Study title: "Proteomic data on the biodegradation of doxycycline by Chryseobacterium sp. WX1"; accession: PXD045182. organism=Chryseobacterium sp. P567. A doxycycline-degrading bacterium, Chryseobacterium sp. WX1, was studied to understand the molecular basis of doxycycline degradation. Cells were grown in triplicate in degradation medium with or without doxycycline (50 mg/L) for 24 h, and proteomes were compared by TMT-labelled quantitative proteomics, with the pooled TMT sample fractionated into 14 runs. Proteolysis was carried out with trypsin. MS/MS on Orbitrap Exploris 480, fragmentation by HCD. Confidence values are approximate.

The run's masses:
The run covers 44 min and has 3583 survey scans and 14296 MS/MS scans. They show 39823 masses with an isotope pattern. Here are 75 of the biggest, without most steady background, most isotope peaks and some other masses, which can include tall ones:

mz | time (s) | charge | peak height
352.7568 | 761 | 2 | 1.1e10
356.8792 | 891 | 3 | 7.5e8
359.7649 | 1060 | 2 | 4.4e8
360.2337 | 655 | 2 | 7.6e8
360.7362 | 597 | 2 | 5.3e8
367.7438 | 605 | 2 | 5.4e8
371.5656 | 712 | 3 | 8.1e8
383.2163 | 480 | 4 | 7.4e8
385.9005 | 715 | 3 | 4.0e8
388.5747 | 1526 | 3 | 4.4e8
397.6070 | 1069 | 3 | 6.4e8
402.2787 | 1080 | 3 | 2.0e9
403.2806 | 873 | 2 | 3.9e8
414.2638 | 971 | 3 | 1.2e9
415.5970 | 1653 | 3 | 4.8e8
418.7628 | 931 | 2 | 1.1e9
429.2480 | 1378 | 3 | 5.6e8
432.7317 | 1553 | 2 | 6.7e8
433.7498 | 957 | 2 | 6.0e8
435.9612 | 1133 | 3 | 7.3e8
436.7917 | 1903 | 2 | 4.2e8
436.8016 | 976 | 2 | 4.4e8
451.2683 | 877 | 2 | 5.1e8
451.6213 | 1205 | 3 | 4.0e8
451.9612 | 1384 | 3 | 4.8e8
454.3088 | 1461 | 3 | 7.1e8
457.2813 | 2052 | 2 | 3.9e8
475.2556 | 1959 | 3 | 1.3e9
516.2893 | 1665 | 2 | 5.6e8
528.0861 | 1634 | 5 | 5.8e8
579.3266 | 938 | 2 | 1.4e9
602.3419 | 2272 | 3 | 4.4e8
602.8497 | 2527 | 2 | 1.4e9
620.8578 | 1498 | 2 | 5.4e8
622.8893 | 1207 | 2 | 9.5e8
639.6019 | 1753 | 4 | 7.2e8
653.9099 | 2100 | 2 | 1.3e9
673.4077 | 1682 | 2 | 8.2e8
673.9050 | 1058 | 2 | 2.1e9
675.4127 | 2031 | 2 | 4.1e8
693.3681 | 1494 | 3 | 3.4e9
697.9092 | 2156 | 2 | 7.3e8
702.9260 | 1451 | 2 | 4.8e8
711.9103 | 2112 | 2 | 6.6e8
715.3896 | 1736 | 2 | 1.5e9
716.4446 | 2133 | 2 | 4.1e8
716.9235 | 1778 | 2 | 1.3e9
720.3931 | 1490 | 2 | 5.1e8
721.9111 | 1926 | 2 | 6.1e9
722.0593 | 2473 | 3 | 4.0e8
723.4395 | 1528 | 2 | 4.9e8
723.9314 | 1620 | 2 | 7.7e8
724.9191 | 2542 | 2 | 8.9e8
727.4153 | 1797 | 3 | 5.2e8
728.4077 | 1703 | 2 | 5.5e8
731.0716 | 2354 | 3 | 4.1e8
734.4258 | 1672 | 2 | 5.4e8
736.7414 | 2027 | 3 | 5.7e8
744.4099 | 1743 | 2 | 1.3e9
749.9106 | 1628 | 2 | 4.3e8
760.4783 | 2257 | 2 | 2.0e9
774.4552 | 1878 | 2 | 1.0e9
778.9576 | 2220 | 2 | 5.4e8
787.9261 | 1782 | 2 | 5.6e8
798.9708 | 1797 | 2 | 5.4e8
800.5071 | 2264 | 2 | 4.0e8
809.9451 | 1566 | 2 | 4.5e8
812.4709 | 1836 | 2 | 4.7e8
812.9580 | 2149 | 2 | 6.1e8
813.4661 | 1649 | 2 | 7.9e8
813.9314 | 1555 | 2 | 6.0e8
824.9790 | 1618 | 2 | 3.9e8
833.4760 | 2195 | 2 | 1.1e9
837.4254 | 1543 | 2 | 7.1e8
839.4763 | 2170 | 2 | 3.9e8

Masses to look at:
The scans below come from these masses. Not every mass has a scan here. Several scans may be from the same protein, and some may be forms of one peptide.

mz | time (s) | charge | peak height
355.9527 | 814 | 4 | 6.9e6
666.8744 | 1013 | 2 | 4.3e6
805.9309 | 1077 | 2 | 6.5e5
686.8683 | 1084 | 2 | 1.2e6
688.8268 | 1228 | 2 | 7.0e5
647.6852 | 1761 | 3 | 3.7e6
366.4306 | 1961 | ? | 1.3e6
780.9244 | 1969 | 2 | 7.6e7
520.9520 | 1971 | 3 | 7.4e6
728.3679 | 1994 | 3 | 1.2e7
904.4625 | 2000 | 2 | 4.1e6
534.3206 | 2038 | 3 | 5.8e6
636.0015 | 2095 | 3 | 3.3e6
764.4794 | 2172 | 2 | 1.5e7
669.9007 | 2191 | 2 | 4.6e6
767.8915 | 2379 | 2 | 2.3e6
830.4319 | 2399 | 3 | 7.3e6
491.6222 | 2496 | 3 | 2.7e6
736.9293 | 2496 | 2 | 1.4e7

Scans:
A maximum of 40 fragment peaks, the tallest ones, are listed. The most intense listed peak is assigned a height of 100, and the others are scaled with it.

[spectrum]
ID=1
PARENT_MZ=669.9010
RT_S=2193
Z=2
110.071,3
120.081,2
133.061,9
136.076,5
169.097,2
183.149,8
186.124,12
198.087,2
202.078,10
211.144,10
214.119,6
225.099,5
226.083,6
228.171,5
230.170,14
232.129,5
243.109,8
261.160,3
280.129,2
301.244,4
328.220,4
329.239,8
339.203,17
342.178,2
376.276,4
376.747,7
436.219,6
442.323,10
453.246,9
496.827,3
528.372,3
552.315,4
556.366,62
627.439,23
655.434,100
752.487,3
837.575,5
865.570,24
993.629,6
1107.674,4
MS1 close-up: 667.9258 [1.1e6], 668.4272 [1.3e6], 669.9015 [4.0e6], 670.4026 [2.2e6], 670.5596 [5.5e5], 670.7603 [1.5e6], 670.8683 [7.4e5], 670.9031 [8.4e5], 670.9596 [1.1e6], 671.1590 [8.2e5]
Ion assignments: 133.061 y1 +N | 232.129 y2 +V | 329.239 b1 +(tmt)-V | 442.323 b2 +L | 556.366 b3 +N | 655.434 b4 +V | 752.487 b5 +P | 865.570 b6 +L | 993.629 b7 +Q | 1107.674 b8 +N | 214.119 y2-H2O | 301.244 a1 | 528.372 a3 | 627.439 a4 | 837.575 a6 | 183.149 internal-PL-CO | 211.144 internal-PL | 243.109 internal-QN | 339.203 internal-PLQ | 342.178 internal-QNV | 453.246 internal-PLQN | 552.315 internal-PLQNV | 230.170 whole tag
Best hit: (tmt)-VLNVPLQNVN
Confidence: very strong, 99%
From: Crp/Fnr family transcriptional regulator (EG352_02905, A0A1Z3W091, Chryseobacterium indologenes)

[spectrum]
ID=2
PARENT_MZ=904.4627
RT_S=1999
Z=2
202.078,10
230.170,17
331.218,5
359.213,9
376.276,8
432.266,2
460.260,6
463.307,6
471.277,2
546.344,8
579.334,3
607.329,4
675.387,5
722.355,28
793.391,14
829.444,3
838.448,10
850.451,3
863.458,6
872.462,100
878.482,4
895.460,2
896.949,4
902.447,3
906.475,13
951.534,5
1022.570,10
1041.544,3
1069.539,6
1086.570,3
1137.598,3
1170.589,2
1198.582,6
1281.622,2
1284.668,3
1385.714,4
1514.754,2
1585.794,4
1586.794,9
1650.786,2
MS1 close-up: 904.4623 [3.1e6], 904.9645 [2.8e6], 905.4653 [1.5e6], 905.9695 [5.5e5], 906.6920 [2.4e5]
Ion assignments: 376.276 y1 +K(tmt) | 463.307 y2 +S | 902.447 y5 +YEM(ox) | 1086.570 y7 +AI | 359.213 b1 +(tmt)-E | 460.260 b2 +T | 607.329 b3 +F | 722.355 b4 +D | 793.391 b5 +A | 906.475 b6 +I | 1069.539 b7 +Y | 1198.582 b8 +E | 546.344 y3-CH4SO | 675.387 y4-CH4SO | 838.448 y5-CH4SO | 951.534 y6-CH4SO | 1022.570 y7-CH4SO | 1137.598 y8-CH4SO | 1284.668 y9-CH4SO | 1385.714 y10-CH4SO | 1281.622 b9-CH4SO | 331.218 a1 | 432.266 a2 | 579.334 a3 | 878.482 a6 | 1041.544 a7 | 1170.589 a8 | 872.462 parent-CH4SO++ | 895.460 parent-H2O++ | 230.170 whole tag
Best hit: (tmt)-ETFDAIYEM(ox)SK(tmt)
Confidence: very strong, 99%
From: 3-hydroxybutyryl-CoA dehydrogenase (EU348_10325, A0A411DMF8, Chryseobacterium indologenes)

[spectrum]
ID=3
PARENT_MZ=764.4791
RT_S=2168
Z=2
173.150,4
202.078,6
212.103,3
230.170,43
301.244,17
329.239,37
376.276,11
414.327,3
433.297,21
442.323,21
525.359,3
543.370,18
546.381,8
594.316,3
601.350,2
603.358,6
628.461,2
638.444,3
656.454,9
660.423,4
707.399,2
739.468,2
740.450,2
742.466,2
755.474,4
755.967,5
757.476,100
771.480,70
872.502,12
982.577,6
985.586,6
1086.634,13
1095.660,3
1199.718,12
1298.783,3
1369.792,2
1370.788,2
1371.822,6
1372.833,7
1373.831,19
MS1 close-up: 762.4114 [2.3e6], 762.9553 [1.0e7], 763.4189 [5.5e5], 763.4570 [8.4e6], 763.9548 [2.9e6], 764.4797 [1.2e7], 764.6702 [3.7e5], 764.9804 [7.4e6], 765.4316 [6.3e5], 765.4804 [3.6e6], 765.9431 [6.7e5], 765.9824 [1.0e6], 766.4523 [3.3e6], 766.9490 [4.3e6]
Ion assignments: 376.276 y1 +K(tmt) | 433.297 y2 +G | 546.381 y3 +I | 660.423 y4 +N | 757.476 y5 +P | 872.502 y6 +D | 985.586 y7 +L | 1086.634 y8 +T | 1199.718 y9 +I | 329.239 b1 +(tmt)-V | 442.323 b2 +I | 543.370 b3 +T | 656.454 b4 +L | 771.480 b5 +D | 982.577 b7 +PN | 1095.660 b8 +I | 740.450 y5-NH3 | 525.359 b3-H2O | 638.444 b4-H2O | 301.244 a1 | 414.327 a2 | 628.461 a4 | 755.474 parent-H2O++ | 755.967 parent-NH3++ | 212.103 internal-PN | 230.170 whole tag
Best hit: (tmt)-VITLDPNIGK(tmt)
Confidence: very strong, 99%
From: OsmC family peroxiredoxin (EU348_17860, A0A411DRE4, Chryseobacterium indologenes)

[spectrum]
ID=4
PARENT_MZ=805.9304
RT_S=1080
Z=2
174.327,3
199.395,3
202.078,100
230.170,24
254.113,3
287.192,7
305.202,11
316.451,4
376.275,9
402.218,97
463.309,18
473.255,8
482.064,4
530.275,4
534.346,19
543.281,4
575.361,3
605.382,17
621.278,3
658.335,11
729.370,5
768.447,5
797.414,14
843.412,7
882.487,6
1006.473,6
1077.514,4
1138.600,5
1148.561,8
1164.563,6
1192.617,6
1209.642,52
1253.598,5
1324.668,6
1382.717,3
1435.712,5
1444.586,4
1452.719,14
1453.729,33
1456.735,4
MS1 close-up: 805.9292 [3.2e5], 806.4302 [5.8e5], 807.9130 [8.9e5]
Ion assignments: 376.275 y1 +K(tmt) | 463.309 y2 +S | 534.346 y3 +A | 605.382 y4 +A | 768.447 y5 +Y | 882.487 y6 +N | 1138.600 y9 +GQA | 1209.642 y10 +A | 1324.668 y11 +N(deam) | 287.192 b1 +(tmt)-G | 402.218 b2 +N(deam) | 473.255 b3 +A | 530.275 b4 +G | 658.335 b5 +Q | 729.370 b6 +A | 843.412 b7 +N | 1006.473 b8 +Y | 1077.514 b9 +A | 1148.561 b10 +A | 1192.617 y10-NH3 | 797.414 parent-NH3++ | 230.170 whole tag
Best hit: (tmt)-GN(deam)AGQANYAASK(tmt)
Confidence: very strong, 99%
From: 3-oxoacyl-[acyl-carrier-protein] reductase (fabG, A0A1Z3W666, Chryseobacterium indologenes)

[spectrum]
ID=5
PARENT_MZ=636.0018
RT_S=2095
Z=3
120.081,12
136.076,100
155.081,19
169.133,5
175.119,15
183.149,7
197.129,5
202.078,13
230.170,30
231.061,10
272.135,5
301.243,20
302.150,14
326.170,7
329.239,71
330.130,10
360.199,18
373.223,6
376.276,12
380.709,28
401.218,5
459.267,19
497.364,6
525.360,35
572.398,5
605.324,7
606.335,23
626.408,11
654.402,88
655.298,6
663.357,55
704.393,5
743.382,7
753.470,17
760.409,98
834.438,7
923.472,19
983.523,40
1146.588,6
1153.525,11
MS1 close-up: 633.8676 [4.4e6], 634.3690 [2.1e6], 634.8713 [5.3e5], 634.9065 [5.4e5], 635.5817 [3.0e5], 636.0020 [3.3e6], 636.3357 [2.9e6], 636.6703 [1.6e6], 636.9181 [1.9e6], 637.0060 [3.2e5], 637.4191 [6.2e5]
Ion assignments: 175.119 y1 +R | 360.199 y3 +AN | 459.267 y4 +V | 606.335 y5 +F | 663.357 y6 +G | 760.409 y7 +P | 380.709 y7++ | 923.472 y8 +Y | 1153.525 y10 +N(deam)D | 329.239 b1 +(tmt)-V | 525.360 b3 +PV | 654.402 b4 +E | 753.470 b5 +V | 983.523 b7 +N(deam)D | 1146.588 b8 +Y | 272.135 y2-NH3 | 743.382 y7-NH3 | 301.243 a1 | 497.364 a3 | 626.408 a4 | 155.081 internal-PG | 169.133 internal-PV-CO | 197.129 internal-PV | 231.061 internal-N(deam)D | 302.150 internal-PGF | 326.170 internal-PVE | 330.130 internal-VN(deam)D | 401.218 internal-PGFV | 120.081 imm F | 136.076 imm Y | 230.170 whole tag
Best hit: (tmt)-VPVEVN(deam)DYPGFVANR
Confidence: strong, 95%
From: 3-hydroxybutyryl-CoA dehydrogenase (EU348_10325, A0A411DMF8, Chryseobacterium indologenes)

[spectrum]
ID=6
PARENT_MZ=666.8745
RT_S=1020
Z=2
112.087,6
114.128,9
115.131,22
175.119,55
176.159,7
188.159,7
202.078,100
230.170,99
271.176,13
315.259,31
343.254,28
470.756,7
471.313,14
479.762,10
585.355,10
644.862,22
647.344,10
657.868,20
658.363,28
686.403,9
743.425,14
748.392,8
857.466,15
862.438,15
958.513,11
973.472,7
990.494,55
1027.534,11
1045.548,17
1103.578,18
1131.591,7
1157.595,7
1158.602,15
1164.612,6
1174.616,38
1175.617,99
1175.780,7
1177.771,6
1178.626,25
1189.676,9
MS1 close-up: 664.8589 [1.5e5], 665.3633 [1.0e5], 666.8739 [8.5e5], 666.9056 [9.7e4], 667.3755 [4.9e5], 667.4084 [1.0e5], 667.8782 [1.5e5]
Ion assignments: 175.119 y1 +R | 647.344 y6 | 748.392 y7 +T | 862.438 y8 +N | 990.494 y9 +Q | 343.254 b1 +(tmt)-I | 471.313 b2 +Q | 585.355 b3 +N | 686.403 b4 +T | 743.425 b5 +G | 857.466 b6 +N | 958.513 b7 +T | 1045.548 b8 +S | 271.176 y2-NH3 | 973.472 y9-NH3 | 1027.534 b8-H2O | 315.259 a1 | 657.868 parent-H2O++ | 658.363 parent-NH3++ | 112.087 imm R-NH3 | 230.170 whole tag
Best hit: (tmt)-IQNTGNTSLR
Confidence: very strong, 99%
From: TonB-dependent receptor (EU348_15455, A0A411DQA8, Chryseobacterium indologenes)

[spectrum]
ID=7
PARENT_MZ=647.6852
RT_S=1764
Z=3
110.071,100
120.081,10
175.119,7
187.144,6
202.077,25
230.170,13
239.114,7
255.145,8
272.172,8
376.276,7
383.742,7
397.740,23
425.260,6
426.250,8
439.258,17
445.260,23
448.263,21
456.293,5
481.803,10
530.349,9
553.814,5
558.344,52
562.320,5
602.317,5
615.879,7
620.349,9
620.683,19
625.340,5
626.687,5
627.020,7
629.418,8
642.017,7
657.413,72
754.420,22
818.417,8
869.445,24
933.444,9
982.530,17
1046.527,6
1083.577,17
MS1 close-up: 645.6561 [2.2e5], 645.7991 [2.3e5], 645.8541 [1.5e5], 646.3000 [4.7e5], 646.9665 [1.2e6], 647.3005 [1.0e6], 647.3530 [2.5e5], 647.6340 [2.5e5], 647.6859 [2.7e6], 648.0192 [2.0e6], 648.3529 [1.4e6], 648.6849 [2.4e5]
Ion assignments: 175.119 y1 +R | 272.172 y2 +P | 456.293 y4 +AL | 818.417 y8 | 933.444 y9 +N(deam) | 1046.527 y10 +L | 445.260 b2 +(tmt)-SQ | 558.344 b3 +L | 657.413 b4 +V | 397.740 b5++ +H | 448.263 b6++ +T | 562.320 b8++ +LN(deam) | 255.145 y2-NH3 | 754.420 y8-CH4SO | 869.445 y9-CH4SO | 982.530 y10-CH4SO | 1083.577 y11-CH4SO | 625.340 b10-H2O++ | 530.349 a3 | 629.418 a4 | 239.114 internal-HT | 110.071 imm H | 230.170 whole tag
Best hit: (tmt)-SQLVHTLN(deam)GSAM(ox)ALPR
Confidence: very strong, 99%
From: Serine--tRNA ligase (EU348_13285, A0A411DP65, Chryseobacterium indologenes)

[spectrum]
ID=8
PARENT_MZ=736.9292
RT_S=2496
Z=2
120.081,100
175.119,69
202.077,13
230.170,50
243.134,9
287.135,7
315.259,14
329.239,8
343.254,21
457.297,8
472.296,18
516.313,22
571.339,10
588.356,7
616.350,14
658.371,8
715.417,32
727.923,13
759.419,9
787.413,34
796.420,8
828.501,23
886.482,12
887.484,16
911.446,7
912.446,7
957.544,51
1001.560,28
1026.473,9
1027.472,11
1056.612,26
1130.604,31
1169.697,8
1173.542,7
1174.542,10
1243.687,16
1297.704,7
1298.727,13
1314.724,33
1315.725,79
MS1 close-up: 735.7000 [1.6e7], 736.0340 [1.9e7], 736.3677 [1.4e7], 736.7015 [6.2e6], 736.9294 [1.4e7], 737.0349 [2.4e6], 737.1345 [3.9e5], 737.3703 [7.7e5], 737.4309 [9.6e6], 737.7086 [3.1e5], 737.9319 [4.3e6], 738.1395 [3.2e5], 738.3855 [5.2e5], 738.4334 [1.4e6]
Ion assignments: 175.119 y1 +R | 516.313 y4 +VLE | 1001.560 y9 | 1130.604 y10 +E | 343.254 b1 +(tmt)-L | 472.296 b2 +E | 616.350 b4 +GS | 715.417 b5 +V | 828.501 b6 +L | 957.544 b7 +E | 1056.612 b8 +V | 1169.697 b9 +L | 287.135 y2-NH3 | 315.259 a1 | 588.356 a4 | 727.923 parent-H2O++ | 243.134 internal-LE | 230.170 whole tag
Best hit: (tmt)-LEGSVLEVLER
Confidence: very strong, 99%
From: Ribonuclease R (rnr, A0A411DS81, Chryseobacterium indologenes)

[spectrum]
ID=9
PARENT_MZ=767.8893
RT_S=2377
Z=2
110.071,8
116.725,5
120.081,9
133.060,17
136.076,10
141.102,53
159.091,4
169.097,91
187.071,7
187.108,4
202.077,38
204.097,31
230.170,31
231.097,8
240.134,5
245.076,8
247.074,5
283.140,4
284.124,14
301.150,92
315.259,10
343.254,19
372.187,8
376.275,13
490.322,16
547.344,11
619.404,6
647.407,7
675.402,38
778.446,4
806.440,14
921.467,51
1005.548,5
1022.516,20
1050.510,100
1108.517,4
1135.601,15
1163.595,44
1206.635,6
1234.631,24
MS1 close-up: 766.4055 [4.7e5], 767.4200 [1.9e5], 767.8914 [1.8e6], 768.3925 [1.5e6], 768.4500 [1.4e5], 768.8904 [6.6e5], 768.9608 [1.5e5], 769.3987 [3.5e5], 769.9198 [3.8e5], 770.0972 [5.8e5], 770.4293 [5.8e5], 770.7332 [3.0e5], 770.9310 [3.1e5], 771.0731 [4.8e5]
Ion assignments: 133.060 y1 +N | 204.097 y2 +A | 301.150 y3 +P | 372.187 y4 +A | 343.254 b1 +(tmt)-I | 490.322 b2 +F | 547.344 b3 +G | 675.402 b4 +Q | 806.440 b5 +M | 921.467 b6 +D | 1050.510 b7 +E | 1163.595 b8 +L | 1234.631 b9 +A | 187.071 y2-NH3 | 283.140 y3-H2O | 284.124 y3-NH3 | 315.259 a1 | 647.407 a4 | 778.446 a5 | 1022.516 a7 | 1135.601 a8 | 1206.635 a9 | 141.102 internal-AP-CO | 169.097 internal-AP | 240.134 internal-APA | 245.076 internal-DE | 247.074 internal-MD | 120.081 imm F | 230.170 whole tag
Best hit: (tmt)-IFGQMDELAPAN
Confidence: very strong, 99%
From: 3-hydroxybutyryl-CoA dehydrogenase (EU348_10325, A0A411DMF8, Chryseobacterium indologenes)

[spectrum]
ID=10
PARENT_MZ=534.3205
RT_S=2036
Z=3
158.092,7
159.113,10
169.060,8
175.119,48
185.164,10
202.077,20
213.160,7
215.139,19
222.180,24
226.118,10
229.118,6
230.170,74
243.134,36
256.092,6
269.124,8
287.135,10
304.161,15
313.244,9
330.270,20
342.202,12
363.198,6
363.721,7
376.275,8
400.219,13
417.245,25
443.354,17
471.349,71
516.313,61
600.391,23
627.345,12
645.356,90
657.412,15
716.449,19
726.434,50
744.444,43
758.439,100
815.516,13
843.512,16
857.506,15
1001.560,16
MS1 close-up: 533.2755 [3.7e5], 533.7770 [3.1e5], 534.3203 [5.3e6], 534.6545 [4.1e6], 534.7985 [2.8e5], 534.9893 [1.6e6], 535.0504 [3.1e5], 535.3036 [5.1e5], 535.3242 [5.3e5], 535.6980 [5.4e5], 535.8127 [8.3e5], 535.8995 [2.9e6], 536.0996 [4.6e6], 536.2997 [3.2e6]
Compared with scan 8, the neutral mass is about 128.10 Da heavier. Shared peaks include that scan's y1, y4 and y9. Shifted by that mass: scan 8's b1 to 471.349 (b2 here), b2 to 600.391 (b3 here), b4 to 744.444 (b5 here), b5 to 843.512 (b6 here).
Ion assignments: 175.119 y1 +R | 304.161 y2 +E | 417.245 y3 +L | 516.313 y4 +V | 645.356 y5 +E | 758.439 y6 +L | 857.506 y7 +V | 1001.560 y9 +GS | 471.349 b2 +K(tmt)L | 600.391 b3 +E | 657.412 b4 +G | 744.444 b5 +S | 843.512 b6 +V | 158.092 y1-NH3 | 287.135 y2-NH3 | 400.219 y3-NH3 | 627.345 y5-H2O | 726.434 b5-H2O | 363.721 b5-H2O++ | 330.270 a1 | 443.354 a2 | 716.449 a5 | 815.516 a6 | 185.164 internal-VL-CO | 213.160 internal-VL | 215.139 internal-LE-CO | 229.118 internal-EV | 243.134 internal-LE | 342.202 internal-VLE | 230.170 whole tag
Best hit: K(tmt)LEGSVLEVLER
Confidence: strong, 95%
From: Ribonuclease R (rnr, A0A411DS81, Chryseobacterium indologenes)

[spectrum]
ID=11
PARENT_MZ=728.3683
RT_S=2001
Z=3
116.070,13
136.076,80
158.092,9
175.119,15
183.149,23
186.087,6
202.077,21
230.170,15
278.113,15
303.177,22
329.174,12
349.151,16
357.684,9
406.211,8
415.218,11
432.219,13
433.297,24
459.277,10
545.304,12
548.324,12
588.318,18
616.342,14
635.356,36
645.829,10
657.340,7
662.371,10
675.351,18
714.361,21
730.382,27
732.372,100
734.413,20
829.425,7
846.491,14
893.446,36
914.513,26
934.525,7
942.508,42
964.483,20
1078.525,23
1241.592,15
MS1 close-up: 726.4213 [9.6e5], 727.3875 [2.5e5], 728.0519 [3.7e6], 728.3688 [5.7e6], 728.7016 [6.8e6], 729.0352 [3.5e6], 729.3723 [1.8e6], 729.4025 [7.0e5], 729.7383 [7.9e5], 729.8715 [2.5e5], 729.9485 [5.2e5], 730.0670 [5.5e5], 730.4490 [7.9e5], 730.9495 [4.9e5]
Ion assignments: 175.119 y1 +R | 303.177 y2 +Q | 432.219 y3 +E | 545.304 y4 +I | 616.342 y5 +A | 730.382 y6 +N | 893.446 y7 +Y | 964.483 y8 +A | 1078.525 y9 +N | 1241.592 y10 +Y | 459.277 b3 +(tmt)-AGT | 588.318 b4 +E | 675.351 b5 +S | 732.372 b6 +G | 829.425 b7 +P | 942.508 b8 +I | 158.092 y1-NH3 | 657.340 b5-H2O | 714.361 b6-H2O | 914.513 a8 | 186.087 internal-NA | 278.113 internal-YN | 349.151 internal-YNA | 136.076 imm Y | 230.170 whole tag
Best hit: (tmt)-AGTESGPIYNAYNAIEQR
Confidence: very strong, 99%
From: TonB-dependent receptor (EU348_15455, A0A411DQA8, Chryseobacterium indologenes)

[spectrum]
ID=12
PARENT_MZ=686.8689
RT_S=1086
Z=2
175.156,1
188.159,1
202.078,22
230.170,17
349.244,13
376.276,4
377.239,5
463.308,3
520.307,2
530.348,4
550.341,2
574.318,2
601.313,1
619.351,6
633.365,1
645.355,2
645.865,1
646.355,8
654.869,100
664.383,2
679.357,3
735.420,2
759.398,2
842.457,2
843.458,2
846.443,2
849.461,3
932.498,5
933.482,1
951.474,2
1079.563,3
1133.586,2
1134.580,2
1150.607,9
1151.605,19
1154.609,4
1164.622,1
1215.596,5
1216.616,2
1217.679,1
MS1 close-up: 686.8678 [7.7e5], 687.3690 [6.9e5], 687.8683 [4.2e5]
Ion assignments: 376.276 y1 +K(tmt) | 463.308 y2 +S | 550.341 y3 +S | 664.383 y4 +N | 735.420 y5 +A | 849.461 y6 +N | 377.239 b1 +(tmt)-F | 932.498 y7-CH4SO | 574.318 b3-CH4SO | 645.355 b4-CH4SO | 759.398 b5-CH4SO | 349.244 a1 | 654.869 parent-CH4SO++ | 230.170 whole tag
Best hit: (tmt)-FM(ox)NANSSK(tmt)
Confidence: strong, 90%
From: Ribonuclease R (rnr, A0A411DS81, Chryseobacterium indologenes)

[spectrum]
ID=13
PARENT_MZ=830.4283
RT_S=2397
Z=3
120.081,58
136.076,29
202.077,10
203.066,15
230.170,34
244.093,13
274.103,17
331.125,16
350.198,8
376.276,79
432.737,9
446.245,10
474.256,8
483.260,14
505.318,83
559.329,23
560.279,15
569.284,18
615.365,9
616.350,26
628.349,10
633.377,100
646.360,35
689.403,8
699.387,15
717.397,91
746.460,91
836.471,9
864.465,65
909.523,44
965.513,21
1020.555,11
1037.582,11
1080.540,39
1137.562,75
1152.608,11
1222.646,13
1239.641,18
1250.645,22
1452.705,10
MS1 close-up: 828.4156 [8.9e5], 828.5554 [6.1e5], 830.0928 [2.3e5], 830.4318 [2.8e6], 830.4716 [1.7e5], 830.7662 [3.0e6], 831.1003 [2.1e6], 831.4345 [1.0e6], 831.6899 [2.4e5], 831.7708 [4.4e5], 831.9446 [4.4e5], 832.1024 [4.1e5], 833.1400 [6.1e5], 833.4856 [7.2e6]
Ion assignments: 376.276 y1 +K(tmt) | 505.318 y2 +E | 633.377 y3 +Q | 746.460 y4 +L | 909.523 y5 +Y | 1037.582 y6 +Q | 1152.608 y7 +D | 1239.641 y8 +S | 446.245 b2 +(tmt)-ES | 559.329 b3 +L | 646.360 b4 +S | 717.397 b5 +A | 864.465 b6 +F | 965.513 b7 +T | 1080.540 b8 +N(deam) | 1137.562 b9 +G | 1250.645 b10 +L | 1452.705 b12 +SD | 615.365 y3-H2O | 616.350 y3-NH3 | 1020.555 y6-NH3 | 628.349 b4-H2O | 699.387 b5-H2O | 689.403 a5 | 836.471 a6 | 1222.646 a10 | 203.066 internal-SD | 244.093 internal-DQ | 274.103 internal-TN(deam)G | 331.125 internal-SDQ | 120.081 imm F | 136.076 imm Y | 230.170 whole tag
Best hit: (tmt)-ESLSAFTN(deam)GLSDQYLQEK(tmt)
Confidence: very strong, 99%
From: Phosphoribosyl-ATP pyrophosphatase (EG352_02275, A0A3G5Z4B4, Chryseobacterium indologenes)

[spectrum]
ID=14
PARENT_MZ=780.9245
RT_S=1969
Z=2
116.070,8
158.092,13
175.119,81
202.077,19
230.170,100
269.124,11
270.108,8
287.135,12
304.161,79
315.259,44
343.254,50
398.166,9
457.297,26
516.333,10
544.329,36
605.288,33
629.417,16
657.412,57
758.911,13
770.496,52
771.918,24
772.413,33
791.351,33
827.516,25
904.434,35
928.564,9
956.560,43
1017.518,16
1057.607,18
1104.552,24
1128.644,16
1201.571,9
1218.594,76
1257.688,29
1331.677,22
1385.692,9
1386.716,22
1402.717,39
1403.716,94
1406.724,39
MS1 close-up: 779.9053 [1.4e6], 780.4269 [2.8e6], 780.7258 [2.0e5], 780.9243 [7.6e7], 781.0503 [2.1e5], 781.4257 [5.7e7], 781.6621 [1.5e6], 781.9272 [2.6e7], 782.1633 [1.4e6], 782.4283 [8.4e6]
Ion assignments: 175.119 y1 +R | 304.161 y2 +E | 605.288 y5 +TAE | 791.351 y7 +GE | 904.434 y8 +L | 1017.518 y9 +L | 1104.552 y10 +S | 1218.594 y11 +N | 343.254 b1 +(tmt)-I | 457.297 b2 +N | 544.329 b3 +S | 657.412 b4 +L | 770.496 b5 +L | 827.516 b6 +G | 956.560 b7 +E | 1057.607 b8 +T | 1128.644 b9 +A | 1257.688 b10 +E | 158.092 y1-NH3 | 287.135 y2-NH3 | 1201.571 y11-NH3 | 315.259 a1 | 516.333 a3 | 629.417 a4 | 928.564 a7 | 771.918 parent-H2O++ | 772.413 parent-NH3++ | 230.170 whole tag
Best hit: (tmt)-INSLLGETAEER
Confidence: very strong, 99%
From: Crp/Fnr family transcriptional regulator (EG352_02905, A0A1Z3W091, Chryseobacterium indologenes)

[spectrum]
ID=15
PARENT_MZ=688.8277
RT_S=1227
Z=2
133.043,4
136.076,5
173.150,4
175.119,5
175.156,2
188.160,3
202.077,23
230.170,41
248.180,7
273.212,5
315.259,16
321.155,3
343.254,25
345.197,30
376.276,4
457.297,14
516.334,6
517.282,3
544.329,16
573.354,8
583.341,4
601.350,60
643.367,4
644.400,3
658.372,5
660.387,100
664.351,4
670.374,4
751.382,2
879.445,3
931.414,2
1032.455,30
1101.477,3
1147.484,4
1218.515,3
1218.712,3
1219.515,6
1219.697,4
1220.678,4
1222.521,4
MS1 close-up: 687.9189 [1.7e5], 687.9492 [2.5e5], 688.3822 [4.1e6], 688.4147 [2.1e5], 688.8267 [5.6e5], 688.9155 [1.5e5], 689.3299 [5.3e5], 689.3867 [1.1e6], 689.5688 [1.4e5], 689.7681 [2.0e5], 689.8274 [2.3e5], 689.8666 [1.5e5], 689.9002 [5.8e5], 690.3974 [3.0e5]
Ion assignments: 175.119 y1 +R | 931.414 y7 | 1032.455 y8 +T | 345.197 b1 +(tmt)-N(deam) | 517.282 b3 +TA | 664.351 b4 +F | 751.382 b5 +S | 879.445 b6 +Q | 321.155 y2-NH3 | 133.043 imm C(cam) | 136.076 imm Y | 230.170 whole tag
Best hit: (tmt)-N(deam)TAFSQC(cam)YR
Confidence: very strong, 99%
From: Serine--tRNA ligase (EU348_13285, A0A411DP65, Chryseobacterium indologenes)

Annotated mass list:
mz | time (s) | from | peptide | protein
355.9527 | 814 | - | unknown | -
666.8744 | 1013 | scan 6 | (tmt)-IQNTGNTSLR | TonB-dependent receptor (A0A411DQA8)
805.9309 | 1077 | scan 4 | (tmt)-GN(deam)AGQANYAASK(tmt) | fabG
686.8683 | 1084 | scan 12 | (tmt)-FM(ox)NANSSK(tmt) | rnr
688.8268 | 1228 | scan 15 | (tmt)-N(deam)TAFSQC(cam)YR | Serine--tRNA ligase (A0A411DP65)
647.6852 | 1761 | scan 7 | (tmt)-SQLVHTLN(deam)GSAM(ox)ALPR | Serine--tRNA ligase (A0A411DP65)
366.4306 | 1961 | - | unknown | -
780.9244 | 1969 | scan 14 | (tmt)-INSLLGETAEER | Crp/Fnr family transcriptional regulator (A0A1Z3W091)
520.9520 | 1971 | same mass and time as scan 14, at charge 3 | (tmt)-INSLLGETAEER | Crp/Fnr family transcriptional regulator (A0A1Z3W091)
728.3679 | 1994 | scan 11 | (tmt)-AGTESGPIYNAYNAIEQR | TonB-dependent receptor (A0A411DQA8)
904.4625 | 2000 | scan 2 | (tmt)-ETFDAIYEM(ox)SK(tmt) | 3-hydroxybutyryl-CoA dehydrogenase (A0A411DMF8)
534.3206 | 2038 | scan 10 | K(tmt)LEGSVLEVLER | rnr
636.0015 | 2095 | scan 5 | (tmt)-VPVEVN(deam)DYPGFVANR | 3-hydroxybutyryl-CoA dehydrogenase (A0A411DMF8)
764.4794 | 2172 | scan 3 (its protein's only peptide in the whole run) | (tmt)-VITLDPNIGK(tmt) | OsmC family peroxiredoxin (A0A411DRE4) (rests on one peptide)
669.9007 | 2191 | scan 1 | (tmt)-VLNVPLQNVN | Crp/Fnr family transcriptional regulator (A0A1Z3W091)
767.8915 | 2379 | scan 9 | (tmt)-IFGQMDELAPAN | 3-hydroxybutyryl-CoA dehydrogenase (A0A411DMF8)
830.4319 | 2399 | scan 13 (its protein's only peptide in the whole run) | (tmt)-ESLSAFTN(deam)GLSDQYLQEK(tmt) | Phosphoribosyl-ATP pyrophosphatase (A0A3G5Z4B4) (rests on one peptide)
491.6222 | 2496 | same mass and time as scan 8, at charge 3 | (tmt)-LEGSVLEVLER | rnr
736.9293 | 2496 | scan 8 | (tmt)-LEGSVLEVLER | rnr

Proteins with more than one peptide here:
- Scans 1 and 14: 2 peptides of Crp/Fnr family transcriptional regulator (EG352_02905, A0A1Z3W091, Chryseobacterium indologenes). These scans cover residues 11-20 and 139-150 of its 198 residues.
- Scans 2, 5 and 9: 3 peptides of 3-hydroxybutyryl-CoA dehydrogenase (EU348_10325, A0A411DMF8, Chryseobacterium indologenes). These scans cover residues 100-111, 162-172 and 177-191 of its 299 residues.
- Scans 6 and 11: 2 peptides of TonB-dependent receptor (EU348_15455, A0A411DQA8, Chryseobacterium indologenes). These scans cover residues 247-264 and 454-463 of its 922 residues.
- Scans 7 and 15: 2 peptides of Serine--tRNA ligase (EU348_13285, A0A411DP65, Chryseobacterium indologenes). These scans cover residues 256-264 and 376-391 of its 422 residues.
- Scans 8, 10 and 12: 3 peptides of Ribonuclease R (rnr, A0A411DS81, Chryseobacterium indologenes). These scans cover residues 26-33 and 136-147 of its 683 residues.